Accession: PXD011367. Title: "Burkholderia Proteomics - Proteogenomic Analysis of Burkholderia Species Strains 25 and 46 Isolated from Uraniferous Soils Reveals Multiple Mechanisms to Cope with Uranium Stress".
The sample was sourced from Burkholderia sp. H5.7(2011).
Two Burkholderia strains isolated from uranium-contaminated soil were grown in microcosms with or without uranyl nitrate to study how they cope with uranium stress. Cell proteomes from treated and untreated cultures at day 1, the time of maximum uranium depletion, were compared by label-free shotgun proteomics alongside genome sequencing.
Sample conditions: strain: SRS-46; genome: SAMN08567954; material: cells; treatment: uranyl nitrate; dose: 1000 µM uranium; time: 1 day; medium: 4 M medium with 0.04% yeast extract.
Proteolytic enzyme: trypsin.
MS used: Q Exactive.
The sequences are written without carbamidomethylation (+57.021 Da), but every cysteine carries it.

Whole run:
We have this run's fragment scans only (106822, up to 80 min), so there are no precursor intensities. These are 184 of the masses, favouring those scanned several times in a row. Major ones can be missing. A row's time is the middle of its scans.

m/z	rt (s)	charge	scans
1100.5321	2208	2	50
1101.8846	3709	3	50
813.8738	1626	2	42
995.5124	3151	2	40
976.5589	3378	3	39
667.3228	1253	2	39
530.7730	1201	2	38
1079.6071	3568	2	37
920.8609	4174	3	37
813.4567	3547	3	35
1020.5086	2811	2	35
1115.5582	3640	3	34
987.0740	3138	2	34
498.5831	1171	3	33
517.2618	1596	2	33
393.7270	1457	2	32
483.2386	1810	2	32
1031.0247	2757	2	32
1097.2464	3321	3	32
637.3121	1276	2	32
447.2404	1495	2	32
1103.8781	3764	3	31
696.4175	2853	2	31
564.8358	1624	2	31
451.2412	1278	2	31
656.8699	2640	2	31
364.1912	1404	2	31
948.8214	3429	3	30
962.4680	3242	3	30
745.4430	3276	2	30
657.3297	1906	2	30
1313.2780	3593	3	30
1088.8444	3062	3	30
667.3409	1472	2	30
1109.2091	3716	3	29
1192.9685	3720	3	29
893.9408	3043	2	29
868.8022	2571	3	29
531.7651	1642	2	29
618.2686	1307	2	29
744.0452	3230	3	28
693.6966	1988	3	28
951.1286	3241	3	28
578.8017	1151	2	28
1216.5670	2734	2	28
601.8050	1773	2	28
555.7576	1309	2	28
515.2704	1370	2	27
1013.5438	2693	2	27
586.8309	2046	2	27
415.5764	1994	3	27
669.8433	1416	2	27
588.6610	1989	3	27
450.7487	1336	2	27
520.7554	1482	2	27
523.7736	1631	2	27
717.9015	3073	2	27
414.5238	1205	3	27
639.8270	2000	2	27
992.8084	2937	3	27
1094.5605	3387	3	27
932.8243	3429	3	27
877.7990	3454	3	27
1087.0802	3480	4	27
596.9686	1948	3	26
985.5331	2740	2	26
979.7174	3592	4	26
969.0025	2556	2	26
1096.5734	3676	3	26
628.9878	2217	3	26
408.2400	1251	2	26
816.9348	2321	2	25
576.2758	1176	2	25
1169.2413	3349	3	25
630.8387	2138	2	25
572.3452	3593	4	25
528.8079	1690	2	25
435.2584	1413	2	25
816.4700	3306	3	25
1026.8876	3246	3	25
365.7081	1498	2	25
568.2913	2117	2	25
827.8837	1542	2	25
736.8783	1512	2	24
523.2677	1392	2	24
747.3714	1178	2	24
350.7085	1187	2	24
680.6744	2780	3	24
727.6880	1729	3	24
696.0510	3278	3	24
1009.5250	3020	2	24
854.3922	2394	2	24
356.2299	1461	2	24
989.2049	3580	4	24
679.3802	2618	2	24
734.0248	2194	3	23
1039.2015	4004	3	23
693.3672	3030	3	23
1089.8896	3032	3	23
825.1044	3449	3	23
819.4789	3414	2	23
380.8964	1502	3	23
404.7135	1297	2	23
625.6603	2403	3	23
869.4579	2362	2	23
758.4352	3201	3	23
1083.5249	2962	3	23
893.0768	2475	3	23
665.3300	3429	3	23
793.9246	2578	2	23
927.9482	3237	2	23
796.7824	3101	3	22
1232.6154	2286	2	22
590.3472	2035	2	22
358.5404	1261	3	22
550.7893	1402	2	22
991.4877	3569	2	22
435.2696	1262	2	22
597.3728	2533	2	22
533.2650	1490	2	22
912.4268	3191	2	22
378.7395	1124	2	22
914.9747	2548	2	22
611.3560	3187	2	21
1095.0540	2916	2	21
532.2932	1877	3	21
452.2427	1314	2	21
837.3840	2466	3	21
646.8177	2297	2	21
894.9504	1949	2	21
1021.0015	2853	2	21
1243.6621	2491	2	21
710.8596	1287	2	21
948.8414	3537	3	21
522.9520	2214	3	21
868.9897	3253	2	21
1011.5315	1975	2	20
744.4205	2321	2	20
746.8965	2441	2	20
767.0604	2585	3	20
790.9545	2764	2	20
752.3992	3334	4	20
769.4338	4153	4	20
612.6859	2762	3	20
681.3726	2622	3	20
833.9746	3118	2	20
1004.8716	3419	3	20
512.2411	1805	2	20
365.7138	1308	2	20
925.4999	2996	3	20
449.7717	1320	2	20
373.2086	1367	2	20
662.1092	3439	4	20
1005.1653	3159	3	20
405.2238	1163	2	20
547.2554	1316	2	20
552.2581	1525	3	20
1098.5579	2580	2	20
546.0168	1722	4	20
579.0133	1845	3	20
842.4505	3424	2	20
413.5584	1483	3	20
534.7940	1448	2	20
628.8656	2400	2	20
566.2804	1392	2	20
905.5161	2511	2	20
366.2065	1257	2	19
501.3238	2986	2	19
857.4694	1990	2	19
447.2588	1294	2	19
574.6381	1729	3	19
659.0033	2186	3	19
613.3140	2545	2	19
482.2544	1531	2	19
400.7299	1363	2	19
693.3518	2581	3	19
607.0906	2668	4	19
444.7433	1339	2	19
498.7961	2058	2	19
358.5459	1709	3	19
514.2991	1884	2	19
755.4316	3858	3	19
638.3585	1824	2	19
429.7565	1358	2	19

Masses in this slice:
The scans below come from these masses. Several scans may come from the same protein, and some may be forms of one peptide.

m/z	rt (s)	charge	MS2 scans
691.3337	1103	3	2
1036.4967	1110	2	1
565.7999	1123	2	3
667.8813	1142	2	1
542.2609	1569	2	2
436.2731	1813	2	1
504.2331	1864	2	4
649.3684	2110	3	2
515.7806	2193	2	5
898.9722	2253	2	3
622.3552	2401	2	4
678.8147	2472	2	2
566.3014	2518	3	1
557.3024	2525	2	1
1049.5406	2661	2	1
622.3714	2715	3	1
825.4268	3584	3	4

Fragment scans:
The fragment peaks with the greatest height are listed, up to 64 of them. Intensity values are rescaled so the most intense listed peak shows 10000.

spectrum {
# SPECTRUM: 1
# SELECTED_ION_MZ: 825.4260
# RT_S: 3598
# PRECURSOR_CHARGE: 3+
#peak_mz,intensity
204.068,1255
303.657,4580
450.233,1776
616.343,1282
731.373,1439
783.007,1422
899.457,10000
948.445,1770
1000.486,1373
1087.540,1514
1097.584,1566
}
Fragment ions: no ion series assigned
What it could be: not identified

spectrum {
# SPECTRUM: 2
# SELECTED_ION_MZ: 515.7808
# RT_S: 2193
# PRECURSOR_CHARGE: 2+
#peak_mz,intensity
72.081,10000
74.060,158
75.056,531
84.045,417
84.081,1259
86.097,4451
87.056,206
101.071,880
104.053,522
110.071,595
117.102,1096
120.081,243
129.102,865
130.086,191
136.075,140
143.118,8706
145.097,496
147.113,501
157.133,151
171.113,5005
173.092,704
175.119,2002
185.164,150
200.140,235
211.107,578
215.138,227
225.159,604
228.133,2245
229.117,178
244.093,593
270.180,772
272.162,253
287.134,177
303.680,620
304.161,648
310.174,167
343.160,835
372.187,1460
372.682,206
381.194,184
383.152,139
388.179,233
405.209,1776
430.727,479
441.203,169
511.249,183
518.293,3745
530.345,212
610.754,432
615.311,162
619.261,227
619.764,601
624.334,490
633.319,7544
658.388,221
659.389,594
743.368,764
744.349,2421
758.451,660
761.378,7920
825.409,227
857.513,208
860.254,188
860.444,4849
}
Fragment ions: 175.119 (y1), 304.161 (y2), 405.209 (y3), 518.293 (y4), 633.319 (y5), 761.378 (y6), 381.194 (y6^2), 860.444 (y7), 430.727 (y7^2), 171.113 (b2), 270.180 (b3), 287.134 (y2-NH3), 388.179 (y3-NH3), 615.311 (y5-H2O), 743.368 (y6-H2O), 744.349 (y6-NH3), 372.187 (y6-H2O^2), 372.682 (y6-NH3^2), 143.118 (a2), 200.140 (internal-VQ-CO), 215.138 (internal-IT), 228.133 (internal-VQ), 229.117 (internal-DI), 244.093 (internal-QD), 343.160 (internal-VQD), 72.081 (imm. V), 74.060 (imm. T), 84.045 (imm. E-H2O), 86.097 (imm. L/I), 101.071 (imm. Q)
What it could be:
1. GIVQDITER 99%
Protein: Diguanylate cyclase (WM16_10040, A0A108CP08, Burkholderia ubonensis)

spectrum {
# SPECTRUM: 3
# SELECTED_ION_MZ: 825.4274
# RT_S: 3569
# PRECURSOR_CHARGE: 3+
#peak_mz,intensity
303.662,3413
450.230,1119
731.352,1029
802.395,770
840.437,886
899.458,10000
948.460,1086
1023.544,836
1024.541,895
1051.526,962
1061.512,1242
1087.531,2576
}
Fragment ions: no ion series assigned
What it could be: unidentified

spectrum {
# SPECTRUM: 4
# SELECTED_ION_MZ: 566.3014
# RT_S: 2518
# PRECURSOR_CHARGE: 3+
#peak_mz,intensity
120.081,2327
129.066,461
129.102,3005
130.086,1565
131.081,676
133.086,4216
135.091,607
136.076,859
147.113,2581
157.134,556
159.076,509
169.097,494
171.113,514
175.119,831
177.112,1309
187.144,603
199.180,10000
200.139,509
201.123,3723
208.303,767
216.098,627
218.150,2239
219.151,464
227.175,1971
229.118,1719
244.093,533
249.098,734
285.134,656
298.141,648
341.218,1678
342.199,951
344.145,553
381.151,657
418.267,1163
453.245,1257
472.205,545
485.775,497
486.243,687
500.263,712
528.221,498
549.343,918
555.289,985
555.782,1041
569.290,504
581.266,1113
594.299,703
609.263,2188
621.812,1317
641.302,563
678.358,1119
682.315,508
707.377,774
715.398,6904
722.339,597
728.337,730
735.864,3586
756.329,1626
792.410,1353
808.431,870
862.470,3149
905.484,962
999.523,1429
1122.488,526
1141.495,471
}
Fragment ions: 147.113 (y1), 218.150 (y2), 418.267 (y4), 715.398 (y7), 862.470 (y8), 999.523 (y9), 500.263 (y9^2), 621.812 (y11^2), 678.358 (y12^2), 735.864 (y13^2), 792.410 (y14^2), 227.175 (b2), 342.199 (b3), 129.102 (y1-H2O), 130.086 (y1-NH3), 200.139 (y2-H2O), 201.123 (y2-NH3), 555.289 (y10-H2O^2), 555.782 (y10-NH3^2), 199.180 (a2), 169.097 (internal-PA), 216.098 (internal-DQ-CO), 229.118 (internal-ID), 244.093 (internal-DQ), 285.134 (internal-HF), 298.141 (internal-PAE), 344.145 (internal-DID), 381.151 (internal-DQH), 472.205 (internal-DIDQ), 528.221 (internal-DQHF), 569.290 (internal-PAESLA), 120.081 (imm. F), 219.151 (y2 iso1)
What it could be:
1. LIDIDQHFPAESLAK 70%
2. LLDIDQHFPAESLAK 30%
The I/L forms fit the peaks equally well.
Protein: Dual-specificity RNA pseudouridine synthase RluF (BW685_09140, A0A1R1JEQ9, Burkholderia ubonensis)

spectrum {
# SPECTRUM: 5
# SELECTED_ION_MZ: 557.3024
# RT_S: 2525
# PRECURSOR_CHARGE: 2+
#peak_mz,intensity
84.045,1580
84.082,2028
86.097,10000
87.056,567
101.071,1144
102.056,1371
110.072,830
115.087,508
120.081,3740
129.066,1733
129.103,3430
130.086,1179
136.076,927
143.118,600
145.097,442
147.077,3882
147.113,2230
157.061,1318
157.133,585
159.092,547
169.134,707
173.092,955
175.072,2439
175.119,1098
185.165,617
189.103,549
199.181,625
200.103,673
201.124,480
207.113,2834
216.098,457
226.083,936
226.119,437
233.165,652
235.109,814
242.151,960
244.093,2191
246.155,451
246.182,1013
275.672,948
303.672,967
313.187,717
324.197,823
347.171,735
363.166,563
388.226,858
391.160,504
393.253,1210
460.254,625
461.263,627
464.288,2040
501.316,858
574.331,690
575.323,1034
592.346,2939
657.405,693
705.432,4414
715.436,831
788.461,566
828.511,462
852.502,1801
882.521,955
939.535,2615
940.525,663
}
Fragment ions: 147.113 (y1), 246.182 (y2), 393.253 (y3), 464.288 (y4), 592.346 (y5), 705.432 (y6), 852.502 (y7), 939.535 (y8), 175.072 (b2), 129.103 (y1-H2O), 130.086 (y1-NH3), 575.323 (y5-NH3), 461.263 (y8-H2O^2), 157.061 (b2-H2O), 244.093 (b3-H2O), 391.160 (b4-H2O), 147.077 (a2), 200.103 (internal-QA), 207.113 (internal-SF-CO), 235.109 (internal-SF), 242.151 (internal-IQ), 313.187 (internal-IQA), 347.171 (internal-QAF), 460.254 (internal-FIQA), 84.045 (imm. Q-NH3), 84.082 (imm. K-NH3), 86.097 (imm. L/I), 101.071 (imm. Q), 120.081 (imm. F)
What it could be:
1. SSSFIQAFVK 99%
Protein: Phenylacetate degradation putative enoyl-CoA hydratase PaaB (paaB, A0AA88Z8B6, Burkholderia cepacia)

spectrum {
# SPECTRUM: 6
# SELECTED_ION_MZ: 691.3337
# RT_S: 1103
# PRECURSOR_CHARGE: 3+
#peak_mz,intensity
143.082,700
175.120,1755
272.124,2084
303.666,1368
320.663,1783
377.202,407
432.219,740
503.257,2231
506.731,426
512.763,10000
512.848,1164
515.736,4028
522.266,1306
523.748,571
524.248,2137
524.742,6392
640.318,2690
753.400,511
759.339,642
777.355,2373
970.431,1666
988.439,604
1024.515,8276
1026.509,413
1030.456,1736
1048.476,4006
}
Fragment ions: 175.120 (y1), 1048.476 (y10), 524.742 (y10^2), 1024.515 (b9), 512.763 (b9^2), 515.736 (y10-H2O^2)
What it could be:
1. AMHRELQSALDDVESGSAR 50%
Protein: a variant or close relative of Phenylacetate degradation putative enoyl-CoA hydratase PaaB (paaB, A0AA88Z8B6, Burkholderia cepacia), if the peptide is right

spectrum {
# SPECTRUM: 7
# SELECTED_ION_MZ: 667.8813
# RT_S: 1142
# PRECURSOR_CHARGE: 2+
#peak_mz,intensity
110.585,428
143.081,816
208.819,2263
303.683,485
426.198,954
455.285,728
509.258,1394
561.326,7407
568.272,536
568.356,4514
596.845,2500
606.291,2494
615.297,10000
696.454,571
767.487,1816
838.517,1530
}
Fragment ions: 568.356 (y5), 696.454 (y6), 767.487 (y7), 838.517 (y8), 455.285 (y9^2), 561.326 (y11^2), 596.845 (y12^2), 143.081 (b2), 426.198 (b5), 568.272 (b7)
What it could be:
1. AAAPDAAAKPARPK 99%
Protein: Dual-specificity RNA pseudouridine synthase RluF (BW685_09140, A0A1R1JEQ9, Burkholderia ubonensis)

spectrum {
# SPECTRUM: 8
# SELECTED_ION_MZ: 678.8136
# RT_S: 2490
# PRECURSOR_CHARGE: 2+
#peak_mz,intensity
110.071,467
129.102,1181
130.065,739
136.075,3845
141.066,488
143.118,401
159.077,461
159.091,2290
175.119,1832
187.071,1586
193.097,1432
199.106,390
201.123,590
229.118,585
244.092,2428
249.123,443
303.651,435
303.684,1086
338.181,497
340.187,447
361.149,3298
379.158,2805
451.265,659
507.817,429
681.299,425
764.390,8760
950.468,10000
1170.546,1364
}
Fragment ions: 175.119 (y1), 338.181 (y2), 451.265 (y3), 764.390 (y6), 950.468 (y7), 1170.546 (y9), 187.071 (b2), 244.092 (b3), 159.077 (a2), 340.187 (internal-PEL), 136.075 (imm. Y), 159.091 (imm. W)
What it could be:
1. ADGYWSPELYR 99%
Protein: a variant or close relative of Diguanylate cyclase (WM16_10040, A0A108CP08, Burkholderia ubonensis)

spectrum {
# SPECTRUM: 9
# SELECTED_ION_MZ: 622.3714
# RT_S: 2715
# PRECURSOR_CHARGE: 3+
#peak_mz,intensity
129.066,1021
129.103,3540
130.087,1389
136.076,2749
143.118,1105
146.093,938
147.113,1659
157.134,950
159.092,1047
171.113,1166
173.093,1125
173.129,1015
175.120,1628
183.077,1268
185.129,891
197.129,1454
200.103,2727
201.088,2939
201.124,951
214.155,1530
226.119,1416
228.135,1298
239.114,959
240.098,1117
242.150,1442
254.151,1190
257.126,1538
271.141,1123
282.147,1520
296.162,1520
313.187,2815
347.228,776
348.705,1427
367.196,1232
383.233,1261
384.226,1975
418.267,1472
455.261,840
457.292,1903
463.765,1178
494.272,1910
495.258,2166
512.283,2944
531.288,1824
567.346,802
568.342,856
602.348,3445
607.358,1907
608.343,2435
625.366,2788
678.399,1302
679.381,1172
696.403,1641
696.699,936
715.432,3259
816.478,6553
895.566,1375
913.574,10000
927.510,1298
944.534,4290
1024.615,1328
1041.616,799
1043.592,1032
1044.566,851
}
Fragment ions: 147.113 (y1), 347.228 (y3), 418.267 (y4), 913.574 (y9), 457.292 (y9^2), 242.150 (b2), 313.187 (b3), 384.226 (b4), 512.283 (b5), 625.366 (b6), 696.403 (b7), 129.103 (y1-H2O), 130.087 (y1-NH3), 201.124 (y4-NH3^2), 895.566 (y9-H2O), 1024.615 (y10-NH3), 296.162 (b3-NH3), 367.196 (b4-NH3), 494.272 (b5-H2O), 495.258 (b5-NH3), 607.358 (b6-H2O), 608.343 (b6-NH3), 678.399 (b7-H2O), 679.381 (b7-NH3), 214.155 (a2), 157.134 (internal-LA-CO), 185.129 (internal-LA), 200.103 (internal-AQ), 226.119 (internal-QP), 257.126 (internal-QQ), 271.141 (internal-AAQ)
What it could be:
1. QLAAQLAQQPTLAIASIK 99%
Protein: Phenylacetate degradation putative enoyl-CoA hydratase PaaB (paaB, A0AA88Z8B6, Burkholderia cepacia)

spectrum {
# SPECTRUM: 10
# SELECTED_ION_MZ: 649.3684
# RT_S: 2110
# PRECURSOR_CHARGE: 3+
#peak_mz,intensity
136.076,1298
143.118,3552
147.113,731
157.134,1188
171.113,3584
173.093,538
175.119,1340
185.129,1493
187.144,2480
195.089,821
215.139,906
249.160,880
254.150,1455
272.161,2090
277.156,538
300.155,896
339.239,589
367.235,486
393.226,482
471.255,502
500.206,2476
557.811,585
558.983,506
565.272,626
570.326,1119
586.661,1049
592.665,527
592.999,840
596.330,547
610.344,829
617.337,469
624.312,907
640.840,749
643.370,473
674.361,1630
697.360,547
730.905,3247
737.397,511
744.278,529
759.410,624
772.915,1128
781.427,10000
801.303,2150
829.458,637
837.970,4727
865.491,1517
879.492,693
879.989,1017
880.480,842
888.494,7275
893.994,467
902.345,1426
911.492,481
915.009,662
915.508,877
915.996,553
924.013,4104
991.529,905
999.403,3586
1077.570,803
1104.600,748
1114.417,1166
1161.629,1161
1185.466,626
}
Fragment ions: 175.119 (y1), 624.312 (y5), 737.397 (y6), 865.491 (y7), 1077.570 (y9), 617.337 (y10^2), 674.361 (y11^2), 730.905 (y12^2), 781.427 (y13^2), 837.970 (y14^2), 558.983 (y14^3), 888.494 (y15^2), 592.665 (y15^3), 924.013 (y16^2), 171.113 (b2), 272.161 (b3), 772.915 (y13-NH3^2), 829.458 (y14-NH3^2), 879.492 (y15-H2O^2), 879.989 (y15-NH3^2), 915.009 (y16-H2O^2), 254.150 (b3-H2O), 367.235 (b4-H2O), 143.118 (a2), 643.370 (parent-H2O^3), 173.093 (internal-AT), 187.144 (internal-TI-CO), 215.139 (internal-TI), 471.255 (internal-DKLN), 592.999 (y15^3 iso1), 915.508 (y16-H2O^2 iso1)
What it could be:
1. VATITLNRPDKLNSFTR 99%
Protein: Phenylacetate degradation putative enoyl-CoA hydratase PaaB (paaB, A0AA88Z8B6, Burkholderia cepacia)

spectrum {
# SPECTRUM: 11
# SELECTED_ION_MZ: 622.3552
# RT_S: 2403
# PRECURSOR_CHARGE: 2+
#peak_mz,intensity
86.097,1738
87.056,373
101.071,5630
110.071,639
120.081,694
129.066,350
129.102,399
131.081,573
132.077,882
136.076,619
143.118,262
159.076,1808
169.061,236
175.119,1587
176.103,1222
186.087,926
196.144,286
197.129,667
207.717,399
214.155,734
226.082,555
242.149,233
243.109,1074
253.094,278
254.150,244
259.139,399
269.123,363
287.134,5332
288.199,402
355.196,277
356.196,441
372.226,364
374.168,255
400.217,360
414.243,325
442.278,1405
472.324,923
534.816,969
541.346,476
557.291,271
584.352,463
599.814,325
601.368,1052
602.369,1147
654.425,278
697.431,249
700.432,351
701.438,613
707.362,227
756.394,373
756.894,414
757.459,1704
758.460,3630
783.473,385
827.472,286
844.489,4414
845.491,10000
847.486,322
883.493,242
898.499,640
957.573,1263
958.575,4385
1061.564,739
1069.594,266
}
Fragment ions: 175.119 (y1), 288.199 (y2), 472.324 (y4), 601.368 (y5), 700.432 (y6), 757.459 (y7), 844.489 (y8), 957.573 (y9), 159.076 (b2), 287.134 (b3), 400.217 (b4), 1069.594 (b11), 827.472 (y8-NH3), 269.123 (b3-H2O), 131.081 (a2), 259.139 (a3), 372.226 (a4), 86.097 (imm. L/I), 101.071 (imm. Q)
What it could be:
1. TGQISGVEALIR 99%
Protein: Diguanylate cyclase (WM16_10040, A0A108CP08, Burkholderia ubonensis)

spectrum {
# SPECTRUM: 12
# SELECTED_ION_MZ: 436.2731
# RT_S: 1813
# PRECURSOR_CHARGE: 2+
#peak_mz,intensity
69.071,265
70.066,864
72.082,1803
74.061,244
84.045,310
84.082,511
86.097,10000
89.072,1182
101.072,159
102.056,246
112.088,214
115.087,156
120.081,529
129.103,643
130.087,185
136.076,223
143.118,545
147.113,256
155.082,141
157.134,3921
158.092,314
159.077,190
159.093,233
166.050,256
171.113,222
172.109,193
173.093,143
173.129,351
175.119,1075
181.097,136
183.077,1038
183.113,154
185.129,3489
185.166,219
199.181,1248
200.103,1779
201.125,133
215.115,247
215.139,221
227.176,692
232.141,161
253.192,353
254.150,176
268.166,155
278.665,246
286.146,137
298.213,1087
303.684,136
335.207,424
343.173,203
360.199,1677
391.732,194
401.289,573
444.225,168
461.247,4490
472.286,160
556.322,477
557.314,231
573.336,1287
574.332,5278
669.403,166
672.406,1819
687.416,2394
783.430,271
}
Fragment ions: 175.119 (y1), 232.141 (y2), 360.199 (y4), 461.247 (y5), 574.332 (y6), 687.416 (y7), 185.129 (b2), 298.213 (b3), 158.092 (y1-NH3), 215.115 (y2-NH3), 343.173 (y4-NH3), 444.225 (y5-NH3), 556.322 (y6-H2O), 278.665 (y6-H2O^2), 669.403 (y7-H2O), 335.207 (y7-H2O^2), 157.134 (a2), 159.077 (internal-TG), 199.181 (internal-LI-CO), 215.139 (internal-LT), 227.176 (internal-LI), 74.061 (imm. T), 86.097 (imm. L/I), 112.088 (imm. R-NH3)
What it could be:
1. ALILTGAGR 99%
Protein: Phenylacetate degradation putative enoyl-CoA hydratase PaaB (paaB, A0AA88Z8B6, Burkholderia cepacia)

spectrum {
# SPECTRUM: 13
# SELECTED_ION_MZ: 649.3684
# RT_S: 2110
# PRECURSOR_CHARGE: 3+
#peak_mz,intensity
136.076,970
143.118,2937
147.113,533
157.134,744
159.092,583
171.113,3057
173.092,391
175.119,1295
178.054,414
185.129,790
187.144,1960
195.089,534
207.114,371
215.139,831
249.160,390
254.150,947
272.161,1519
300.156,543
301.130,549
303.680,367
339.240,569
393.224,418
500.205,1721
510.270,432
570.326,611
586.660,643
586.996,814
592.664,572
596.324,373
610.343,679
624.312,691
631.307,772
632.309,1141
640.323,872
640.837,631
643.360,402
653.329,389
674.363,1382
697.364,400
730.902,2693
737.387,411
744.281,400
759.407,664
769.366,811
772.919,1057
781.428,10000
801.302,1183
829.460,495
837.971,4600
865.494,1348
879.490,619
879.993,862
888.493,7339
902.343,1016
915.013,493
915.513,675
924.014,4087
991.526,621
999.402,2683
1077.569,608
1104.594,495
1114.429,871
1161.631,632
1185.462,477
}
The same precursor as scan 10 and at about the same time. The peaks in common include scan 10's y9, y11^2, y12^2, y13^2, y14^2, y15^2, y15^3 and y16^2.
Fragment ions: 175.119 (y1), 510.270 (y4), 624.312 (y5), 865.494 (y7), 1077.569 (y9), 674.363 (y11^2), 730.902 (y12^2), 781.428 (y13^2), 837.971 (y14^2), 888.493 (y15^2), 592.664 (y15^3), 924.014 (y16^2), 171.113 (b2), 272.161 (b3), 772.919 (y13-NH3^2), 829.460 (y14-NH3^2), 879.490 (y15-H2O^2), 915.013 (y16-H2O^2), 254.150 (b3-H2O), 143.118 (a2), 643.360 (parent-H2O^3), 173.092 (internal-AT), 187.144 (internal-TI-CO), 215.139 (internal-TI), 879.993 (y15-H2O^2 iso1), 915.513 (y16-H2O^2 iso1)
What it could be:
1. VATITLNRPDKLNSFTR 99%
Protein: Phenylacetate degradation putative enoyl-CoA hydratase PaaB (paaB, A0AA88Z8B6, Burkholderia cepacia)

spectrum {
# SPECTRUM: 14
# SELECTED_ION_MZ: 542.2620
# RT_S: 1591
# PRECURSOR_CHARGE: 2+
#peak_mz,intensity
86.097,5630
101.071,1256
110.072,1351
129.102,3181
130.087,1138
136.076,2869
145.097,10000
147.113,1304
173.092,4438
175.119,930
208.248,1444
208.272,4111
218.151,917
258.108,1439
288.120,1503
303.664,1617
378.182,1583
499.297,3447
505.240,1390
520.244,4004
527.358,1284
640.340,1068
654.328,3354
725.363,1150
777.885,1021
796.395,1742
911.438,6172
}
Fragment ions: 147.113 (y1), 218.151 (y2), 378.182 (y3), 654.328 (y5), 725.363 (y6), 796.395 (y7), 911.438 (y8), 173.092 (b2), 288.120 (b3), 129.102 (y1-H2O), 130.087 (y1-NH3), 145.097 (a2), 258.108 (internal-ADA), 86.097 (imm. L/I), 136.076 (imm. Y)
What it could be:
1. TADAALYCAK 99%
Protein: Diguanylate cyclase (WM16_10040, A0A108CP08, Burkholderia ubonensis)

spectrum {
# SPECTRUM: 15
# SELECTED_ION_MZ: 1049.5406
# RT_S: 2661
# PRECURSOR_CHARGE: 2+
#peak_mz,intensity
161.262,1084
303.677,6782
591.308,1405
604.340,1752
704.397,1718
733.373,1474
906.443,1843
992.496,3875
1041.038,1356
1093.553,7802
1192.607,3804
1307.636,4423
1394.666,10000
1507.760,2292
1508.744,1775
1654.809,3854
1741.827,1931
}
Fragment ions: 604.340 (y6), 733.373 (y7), 992.496 (y10), 1093.553 (y11), 1192.607 (y12), 1307.636 (y13), 1394.666 (y14), 1507.760 (y15), 1654.809 (y16), 1741.827 (y17), 591.308 (b5), 704.397 (b6), 906.443 (b8), 1041.038 (parent-NH3^2)
What it could be:
1. IDKSFLSDVTTSAEGASLTR 99%
Protein: Diguanylate cyclase (WM16_10040, A0A108CP08, Burkholderia ubonensis)

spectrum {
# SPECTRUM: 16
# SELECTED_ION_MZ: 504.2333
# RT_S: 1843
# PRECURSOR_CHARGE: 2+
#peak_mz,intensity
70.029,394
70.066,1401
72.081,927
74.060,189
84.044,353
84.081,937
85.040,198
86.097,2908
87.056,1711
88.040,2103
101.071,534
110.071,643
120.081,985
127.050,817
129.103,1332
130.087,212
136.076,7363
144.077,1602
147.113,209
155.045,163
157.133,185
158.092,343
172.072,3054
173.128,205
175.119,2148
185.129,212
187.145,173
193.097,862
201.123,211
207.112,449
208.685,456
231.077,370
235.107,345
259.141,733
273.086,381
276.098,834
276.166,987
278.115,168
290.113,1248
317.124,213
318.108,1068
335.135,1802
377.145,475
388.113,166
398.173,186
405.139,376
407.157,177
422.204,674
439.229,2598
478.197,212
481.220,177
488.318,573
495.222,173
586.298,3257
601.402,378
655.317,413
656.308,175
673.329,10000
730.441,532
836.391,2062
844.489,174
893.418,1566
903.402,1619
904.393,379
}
Fragment ions: 175.119 (y1), 276.166 (y2), 439.229 (y3), 586.298 (y4), 673.329 (y5), 836.391 (y6), 893.418 (y7), 172.072 (b2), 335.135 (b3), 158.092 (y1-NH3), 259.141 (y2-NH3), 422.204 (y3-NH3), 655.317 (y5-H2O), 656.308 (y5-NH3), 155.045 (b2-NH3), 317.124 (b3-H2O), 318.108 (b3-NH3), 405.139 (b4-NH3), 87.056 (a1), 144.077 (a2), 495.222 (parent-H2O^2), 207.112 (internal-SF-CO), 235.107 (internal-SF), 398.173 (internal-YSF), 74.060 (imm. T), 120.081 (imm. F), 136.076 (imm. Y)
What it could be:
1. NGYSFYTR 99%
Protein: a variant or close relative of Diguanylate cyclase (WM16_10040, A0A108CP08, Burkholderia ubonensis)
Likely co-fragmented peptide: YNEIIVTR (2+, m/z 504.28): 278.115 (b2), 407.157 (b3), 488.318 (y4), 601.402 (y5), 730.441 (y6), 844.489 (y7)

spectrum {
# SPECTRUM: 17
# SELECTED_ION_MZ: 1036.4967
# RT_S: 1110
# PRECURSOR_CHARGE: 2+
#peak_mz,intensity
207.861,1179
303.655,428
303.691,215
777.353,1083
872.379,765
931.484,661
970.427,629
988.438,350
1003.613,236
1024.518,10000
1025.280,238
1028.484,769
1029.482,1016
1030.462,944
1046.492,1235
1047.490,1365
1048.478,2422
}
Fragment ions: 1048.478 (y10), 1024.518 (b9), 1030.462 (y10-H2O)
What it could be:
1. AMHRELQSALDDVESGSAR 60%
Protein: a variant or close relative of Phenylacetate degradation putative enoyl-CoA hydratase PaaB (paaB, A0AA88Z8B6, Burkholderia cepacia), if the peptide is right

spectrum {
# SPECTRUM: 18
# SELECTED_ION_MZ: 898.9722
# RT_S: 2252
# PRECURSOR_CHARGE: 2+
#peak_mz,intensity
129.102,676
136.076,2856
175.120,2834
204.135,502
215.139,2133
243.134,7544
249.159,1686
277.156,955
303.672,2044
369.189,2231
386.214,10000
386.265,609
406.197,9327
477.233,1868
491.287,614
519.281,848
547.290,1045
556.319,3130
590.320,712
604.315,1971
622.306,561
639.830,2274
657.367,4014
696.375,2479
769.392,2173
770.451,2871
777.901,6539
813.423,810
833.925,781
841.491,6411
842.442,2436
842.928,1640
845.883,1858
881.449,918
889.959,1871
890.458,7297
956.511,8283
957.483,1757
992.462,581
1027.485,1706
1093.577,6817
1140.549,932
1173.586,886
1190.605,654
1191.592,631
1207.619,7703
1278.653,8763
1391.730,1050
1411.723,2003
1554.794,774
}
Fragment ions: 175.120 (y1), 386.214 (y3), 556.319 (y5), 657.367 (y6), 770.451 (y7), 841.491 (y8), 956.511 (y9), 1093.577 (y10), 547.290 (y10^2), 1207.619 (y11), 604.315 (y11^2), 1278.653 (y12), 639.830 (y12^2), 1391.730 (y13), 696.375 (y13^2), 1554.794 (y14), 777.901 (y14^2), 243.134 (b2), 406.197 (b3), 519.281 (b4), 590.320 (b5), 1027.485 (b9), 1411.723 (b13), 369.189 (y3-NH3), 1190.605 (y11-NH3), 769.392 (y14-NH3^2), 215.139 (a2), 491.287 (a4), 889.959 (parent-H2O^2), 890.458 (parent-NH3^2), 249.159 (internal-YL-CO), 277.156 (internal-YL), 477.233 (internal-EYLA), 136.076 (imm. Y)
What it could be:
1. IEYLANHDALTGLPNR 99%
Protein: Diguanylate cyclase (WM16_10040, A0A108CP08, Burkholderia ubonensis)

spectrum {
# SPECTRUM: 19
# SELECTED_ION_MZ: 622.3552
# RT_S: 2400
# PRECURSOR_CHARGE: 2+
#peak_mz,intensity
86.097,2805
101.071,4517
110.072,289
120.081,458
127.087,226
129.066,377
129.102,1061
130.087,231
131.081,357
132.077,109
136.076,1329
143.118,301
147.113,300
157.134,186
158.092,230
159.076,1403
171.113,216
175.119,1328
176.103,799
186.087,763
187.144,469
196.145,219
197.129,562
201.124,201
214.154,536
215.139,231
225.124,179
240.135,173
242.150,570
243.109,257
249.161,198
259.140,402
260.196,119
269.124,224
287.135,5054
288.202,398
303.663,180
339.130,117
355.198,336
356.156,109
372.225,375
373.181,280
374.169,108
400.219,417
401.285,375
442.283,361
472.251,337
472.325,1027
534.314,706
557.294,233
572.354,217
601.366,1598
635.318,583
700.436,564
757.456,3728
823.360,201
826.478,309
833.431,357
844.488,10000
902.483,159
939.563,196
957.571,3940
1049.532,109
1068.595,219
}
The same precursor as scan 11 and at about the same time. Recurring here: that scan's y1, y2, y4, y5, y6, y7, y8 and y9.
Fragment ions: 175.119 (y1), 288.202 (y2), 401.285 (y3), 472.325 (y4), 601.366 (y5), 700.436 (y6), 757.456 (y7), 844.488 (y8), 957.571 (y9), 159.076 (b2), 287.135 (b3), 400.219 (b4), 158.092 (y1-NH3), 826.478 (y8-H2O), 939.563 (y9-H2O), 1068.595 (y10-NH3), 534.314 (y10-H2O^2), 269.124 (b3-H2O), 131.081 (a2), 259.140 (a3), 372.225 (a4), 186.087 (internal-GQ), 201.124 (internal-IS), 214.154 (internal-QI-CO), 242.150 (internal-QI), 86.097 (imm. L/I), 101.071 (imm. Q)
What it could be:
1. TGQISGVEALIR 99%
Protein: Diguanylate cyclase (WM16_10040, A0A108CP08, Burkholderia ubonensis)

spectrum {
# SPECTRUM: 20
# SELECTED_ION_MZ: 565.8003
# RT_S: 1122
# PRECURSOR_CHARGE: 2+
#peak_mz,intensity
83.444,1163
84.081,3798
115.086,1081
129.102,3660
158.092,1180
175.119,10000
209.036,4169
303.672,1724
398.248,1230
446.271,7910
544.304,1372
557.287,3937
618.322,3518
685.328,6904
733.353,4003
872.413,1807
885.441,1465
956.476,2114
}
Fragment ions: 175.119 (y1), 446.271 (y4), 618.322 (y6), 733.353 (y7), 398.248 (b4), 685.328 (b7), 885.441 (b9), 956.476 (b10), 158.092 (y1-NH3), 872.413 (y8-NH3), 115.086 (a2), 557.287 (parent-NH3^2)
What it could be:
1. AAVRDGDTVAR 99%
Protein: Diguanylate cyclase (WM16_10040, A0A108CP08, Burkholderia ubonensis)

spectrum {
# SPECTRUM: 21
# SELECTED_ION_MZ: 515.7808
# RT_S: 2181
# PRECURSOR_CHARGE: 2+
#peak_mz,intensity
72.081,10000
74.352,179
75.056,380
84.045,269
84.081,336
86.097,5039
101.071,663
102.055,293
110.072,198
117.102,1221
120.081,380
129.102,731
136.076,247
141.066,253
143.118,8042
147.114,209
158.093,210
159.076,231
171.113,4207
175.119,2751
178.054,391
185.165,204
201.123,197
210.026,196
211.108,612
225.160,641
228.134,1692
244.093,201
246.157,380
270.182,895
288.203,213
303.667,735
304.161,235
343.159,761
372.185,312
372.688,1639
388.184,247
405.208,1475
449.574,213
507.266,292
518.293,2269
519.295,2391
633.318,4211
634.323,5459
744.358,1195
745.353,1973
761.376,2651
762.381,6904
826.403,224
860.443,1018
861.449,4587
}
Same precursor as scan 2 and at about the same time. Shared peaks include that scan's b3, y1, y2, y3, y4, y5, y6 and y7.
Fragment ions: 175.119 (y1), 304.161 (y2), 405.208 (y3), 518.293 (y4), 633.318 (y5), 761.376 (y6), 860.443 (y7), 171.113 (b2), 270.182 (b3), 158.093 (y1-NH3), 388.184 (y3-NH3), 744.358 (y6-NH3), 372.185 (y6-H2O^2), 143.118 (a2), 507.266 (parent-NH3^2), 228.134 (internal-VQ), 244.093 (internal-QD), 343.159 (internal-VQD), 72.081 (imm. V), 84.045 (imm. E-H2O), 86.097 (imm. L/I), 101.071 (imm. Q), 102.055 (imm. E)
What it could be:
1. GIVQDITER 99%
Protein: Diguanylate cyclase (WM16_10040, A0A108CP08, Burkholderia ubonensis)

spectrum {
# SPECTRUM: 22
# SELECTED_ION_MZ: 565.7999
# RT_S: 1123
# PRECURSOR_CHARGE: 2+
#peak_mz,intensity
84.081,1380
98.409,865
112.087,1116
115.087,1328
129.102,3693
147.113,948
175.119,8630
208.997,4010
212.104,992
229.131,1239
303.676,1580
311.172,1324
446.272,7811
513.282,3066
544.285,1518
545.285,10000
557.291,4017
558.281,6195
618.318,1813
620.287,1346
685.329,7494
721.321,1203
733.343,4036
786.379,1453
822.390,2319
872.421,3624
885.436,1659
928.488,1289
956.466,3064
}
Same precursor as scan 20 and at about the same time. The peaks in common include scan 20's b7, b9, b10, y1, y4, y6 and y7.
Fragment ions: 175.119 (y1), 446.272 (y4), 618.318 (y6), 733.343 (y7), 513.282 (b5), 685.329 (b7), 786.379 (b8), 885.436 (b9), 956.466 (b10), 229.131 (y2-NH3), 872.421 (y8-NH3), 115.087 (a2), 928.488 (a10), 557.291 (parent-NH3^2), 112.087 (imm. R-NH3)
What it could be:
1. AAVRDGDTVAR 99%
Protein: Diguanylate cyclase (WM16_10040, A0A108CP08, Burkholderia ubonensis)

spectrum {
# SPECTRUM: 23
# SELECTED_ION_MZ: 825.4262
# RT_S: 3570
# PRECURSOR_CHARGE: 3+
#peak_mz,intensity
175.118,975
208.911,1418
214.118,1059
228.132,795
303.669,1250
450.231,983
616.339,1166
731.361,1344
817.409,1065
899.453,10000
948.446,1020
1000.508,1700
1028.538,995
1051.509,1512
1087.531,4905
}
Fragment ions: no ion series assigned
What it could be: unknown

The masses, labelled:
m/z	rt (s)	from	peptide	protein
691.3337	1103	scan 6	AMHRELQSALDDVESGSAR (uncertain)	a variant or close relative of paaB, if the peptide is right
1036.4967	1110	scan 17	AMHRELQSALDDVESGSAR (uncertain)	a variant or close relative of paaB, if the peptide is right
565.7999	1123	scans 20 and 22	AAVRDGDTVAR	Diguanylate cyclase (A0A108CP08)
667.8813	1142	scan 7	AAAPDAAAKPARPK	Dual-specificity RNA pseudouridine synthase RluF (A0A1R1JEQ9)
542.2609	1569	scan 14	TADAALYCAK	Diguanylate cyclase (A0A108CP08)
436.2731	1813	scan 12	ALILTGAGR	paaB
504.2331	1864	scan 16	NGYSFYTR	a variant or close relative of Diguanylate cyclase (A0A108CP08)
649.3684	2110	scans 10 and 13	VATITLNRPDKLNSFTR	paaB
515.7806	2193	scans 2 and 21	GIVQDITER	Diguanylate cyclase (A0A108CP08)
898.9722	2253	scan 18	IEYLANHDALTGLPNR	Diguanylate cyclase (A0A108CP08)
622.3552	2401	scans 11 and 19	TGQISGVEALIR	Diguanylate cyclase (A0A108CP08)
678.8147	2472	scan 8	ADGYWSPELYR	a variant or close relative of Diguanylate cyclase (A0A108CP08)
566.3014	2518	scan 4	LIDIDQHFPAESLAK (I or L uncertain)	Dual-specificity RNA pseudouridine synthase RluF (A0A1R1JEQ9)
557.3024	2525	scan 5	SSSFIQAFVK	paaB
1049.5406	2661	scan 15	IDKSFLSDVTTSAEGASLTR	Diguanylate cyclase (A0A108CP08)
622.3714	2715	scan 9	QLAAQLAQQPTLAIASIK	paaB
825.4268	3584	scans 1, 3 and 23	unlabelled	-

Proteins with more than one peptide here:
- Scans 2, 8, 11, 14, 15, 16, 18, 19, 20, 21 and 22: 8 peptides of Diguanylate cyclase (WM16_10040, A0A108CP08, Burkholderia ubonensis) or of its close relatives.
- Scans 4 and 7: 2 peptides of Dual-specificity RNA pseudouridine synthase RluF (BW685_09140, A0A1R1JEQ9, Burkholderia ubonensis). These scans cover residues 33-46 and 533-547 of its 625 residues.
- Scans 5, 9, 10, 12 and 13: 4 peptides of Phenylacetate degradation putative enoyl-CoA hydratase PaaB (paaB, A0AA88Z8B6, Burkholderia cepacia). These scans cover residues 16-32, 52-60, 130-139 and 197-214 of its 263 residues. Scans 6 and 17 may belong here too.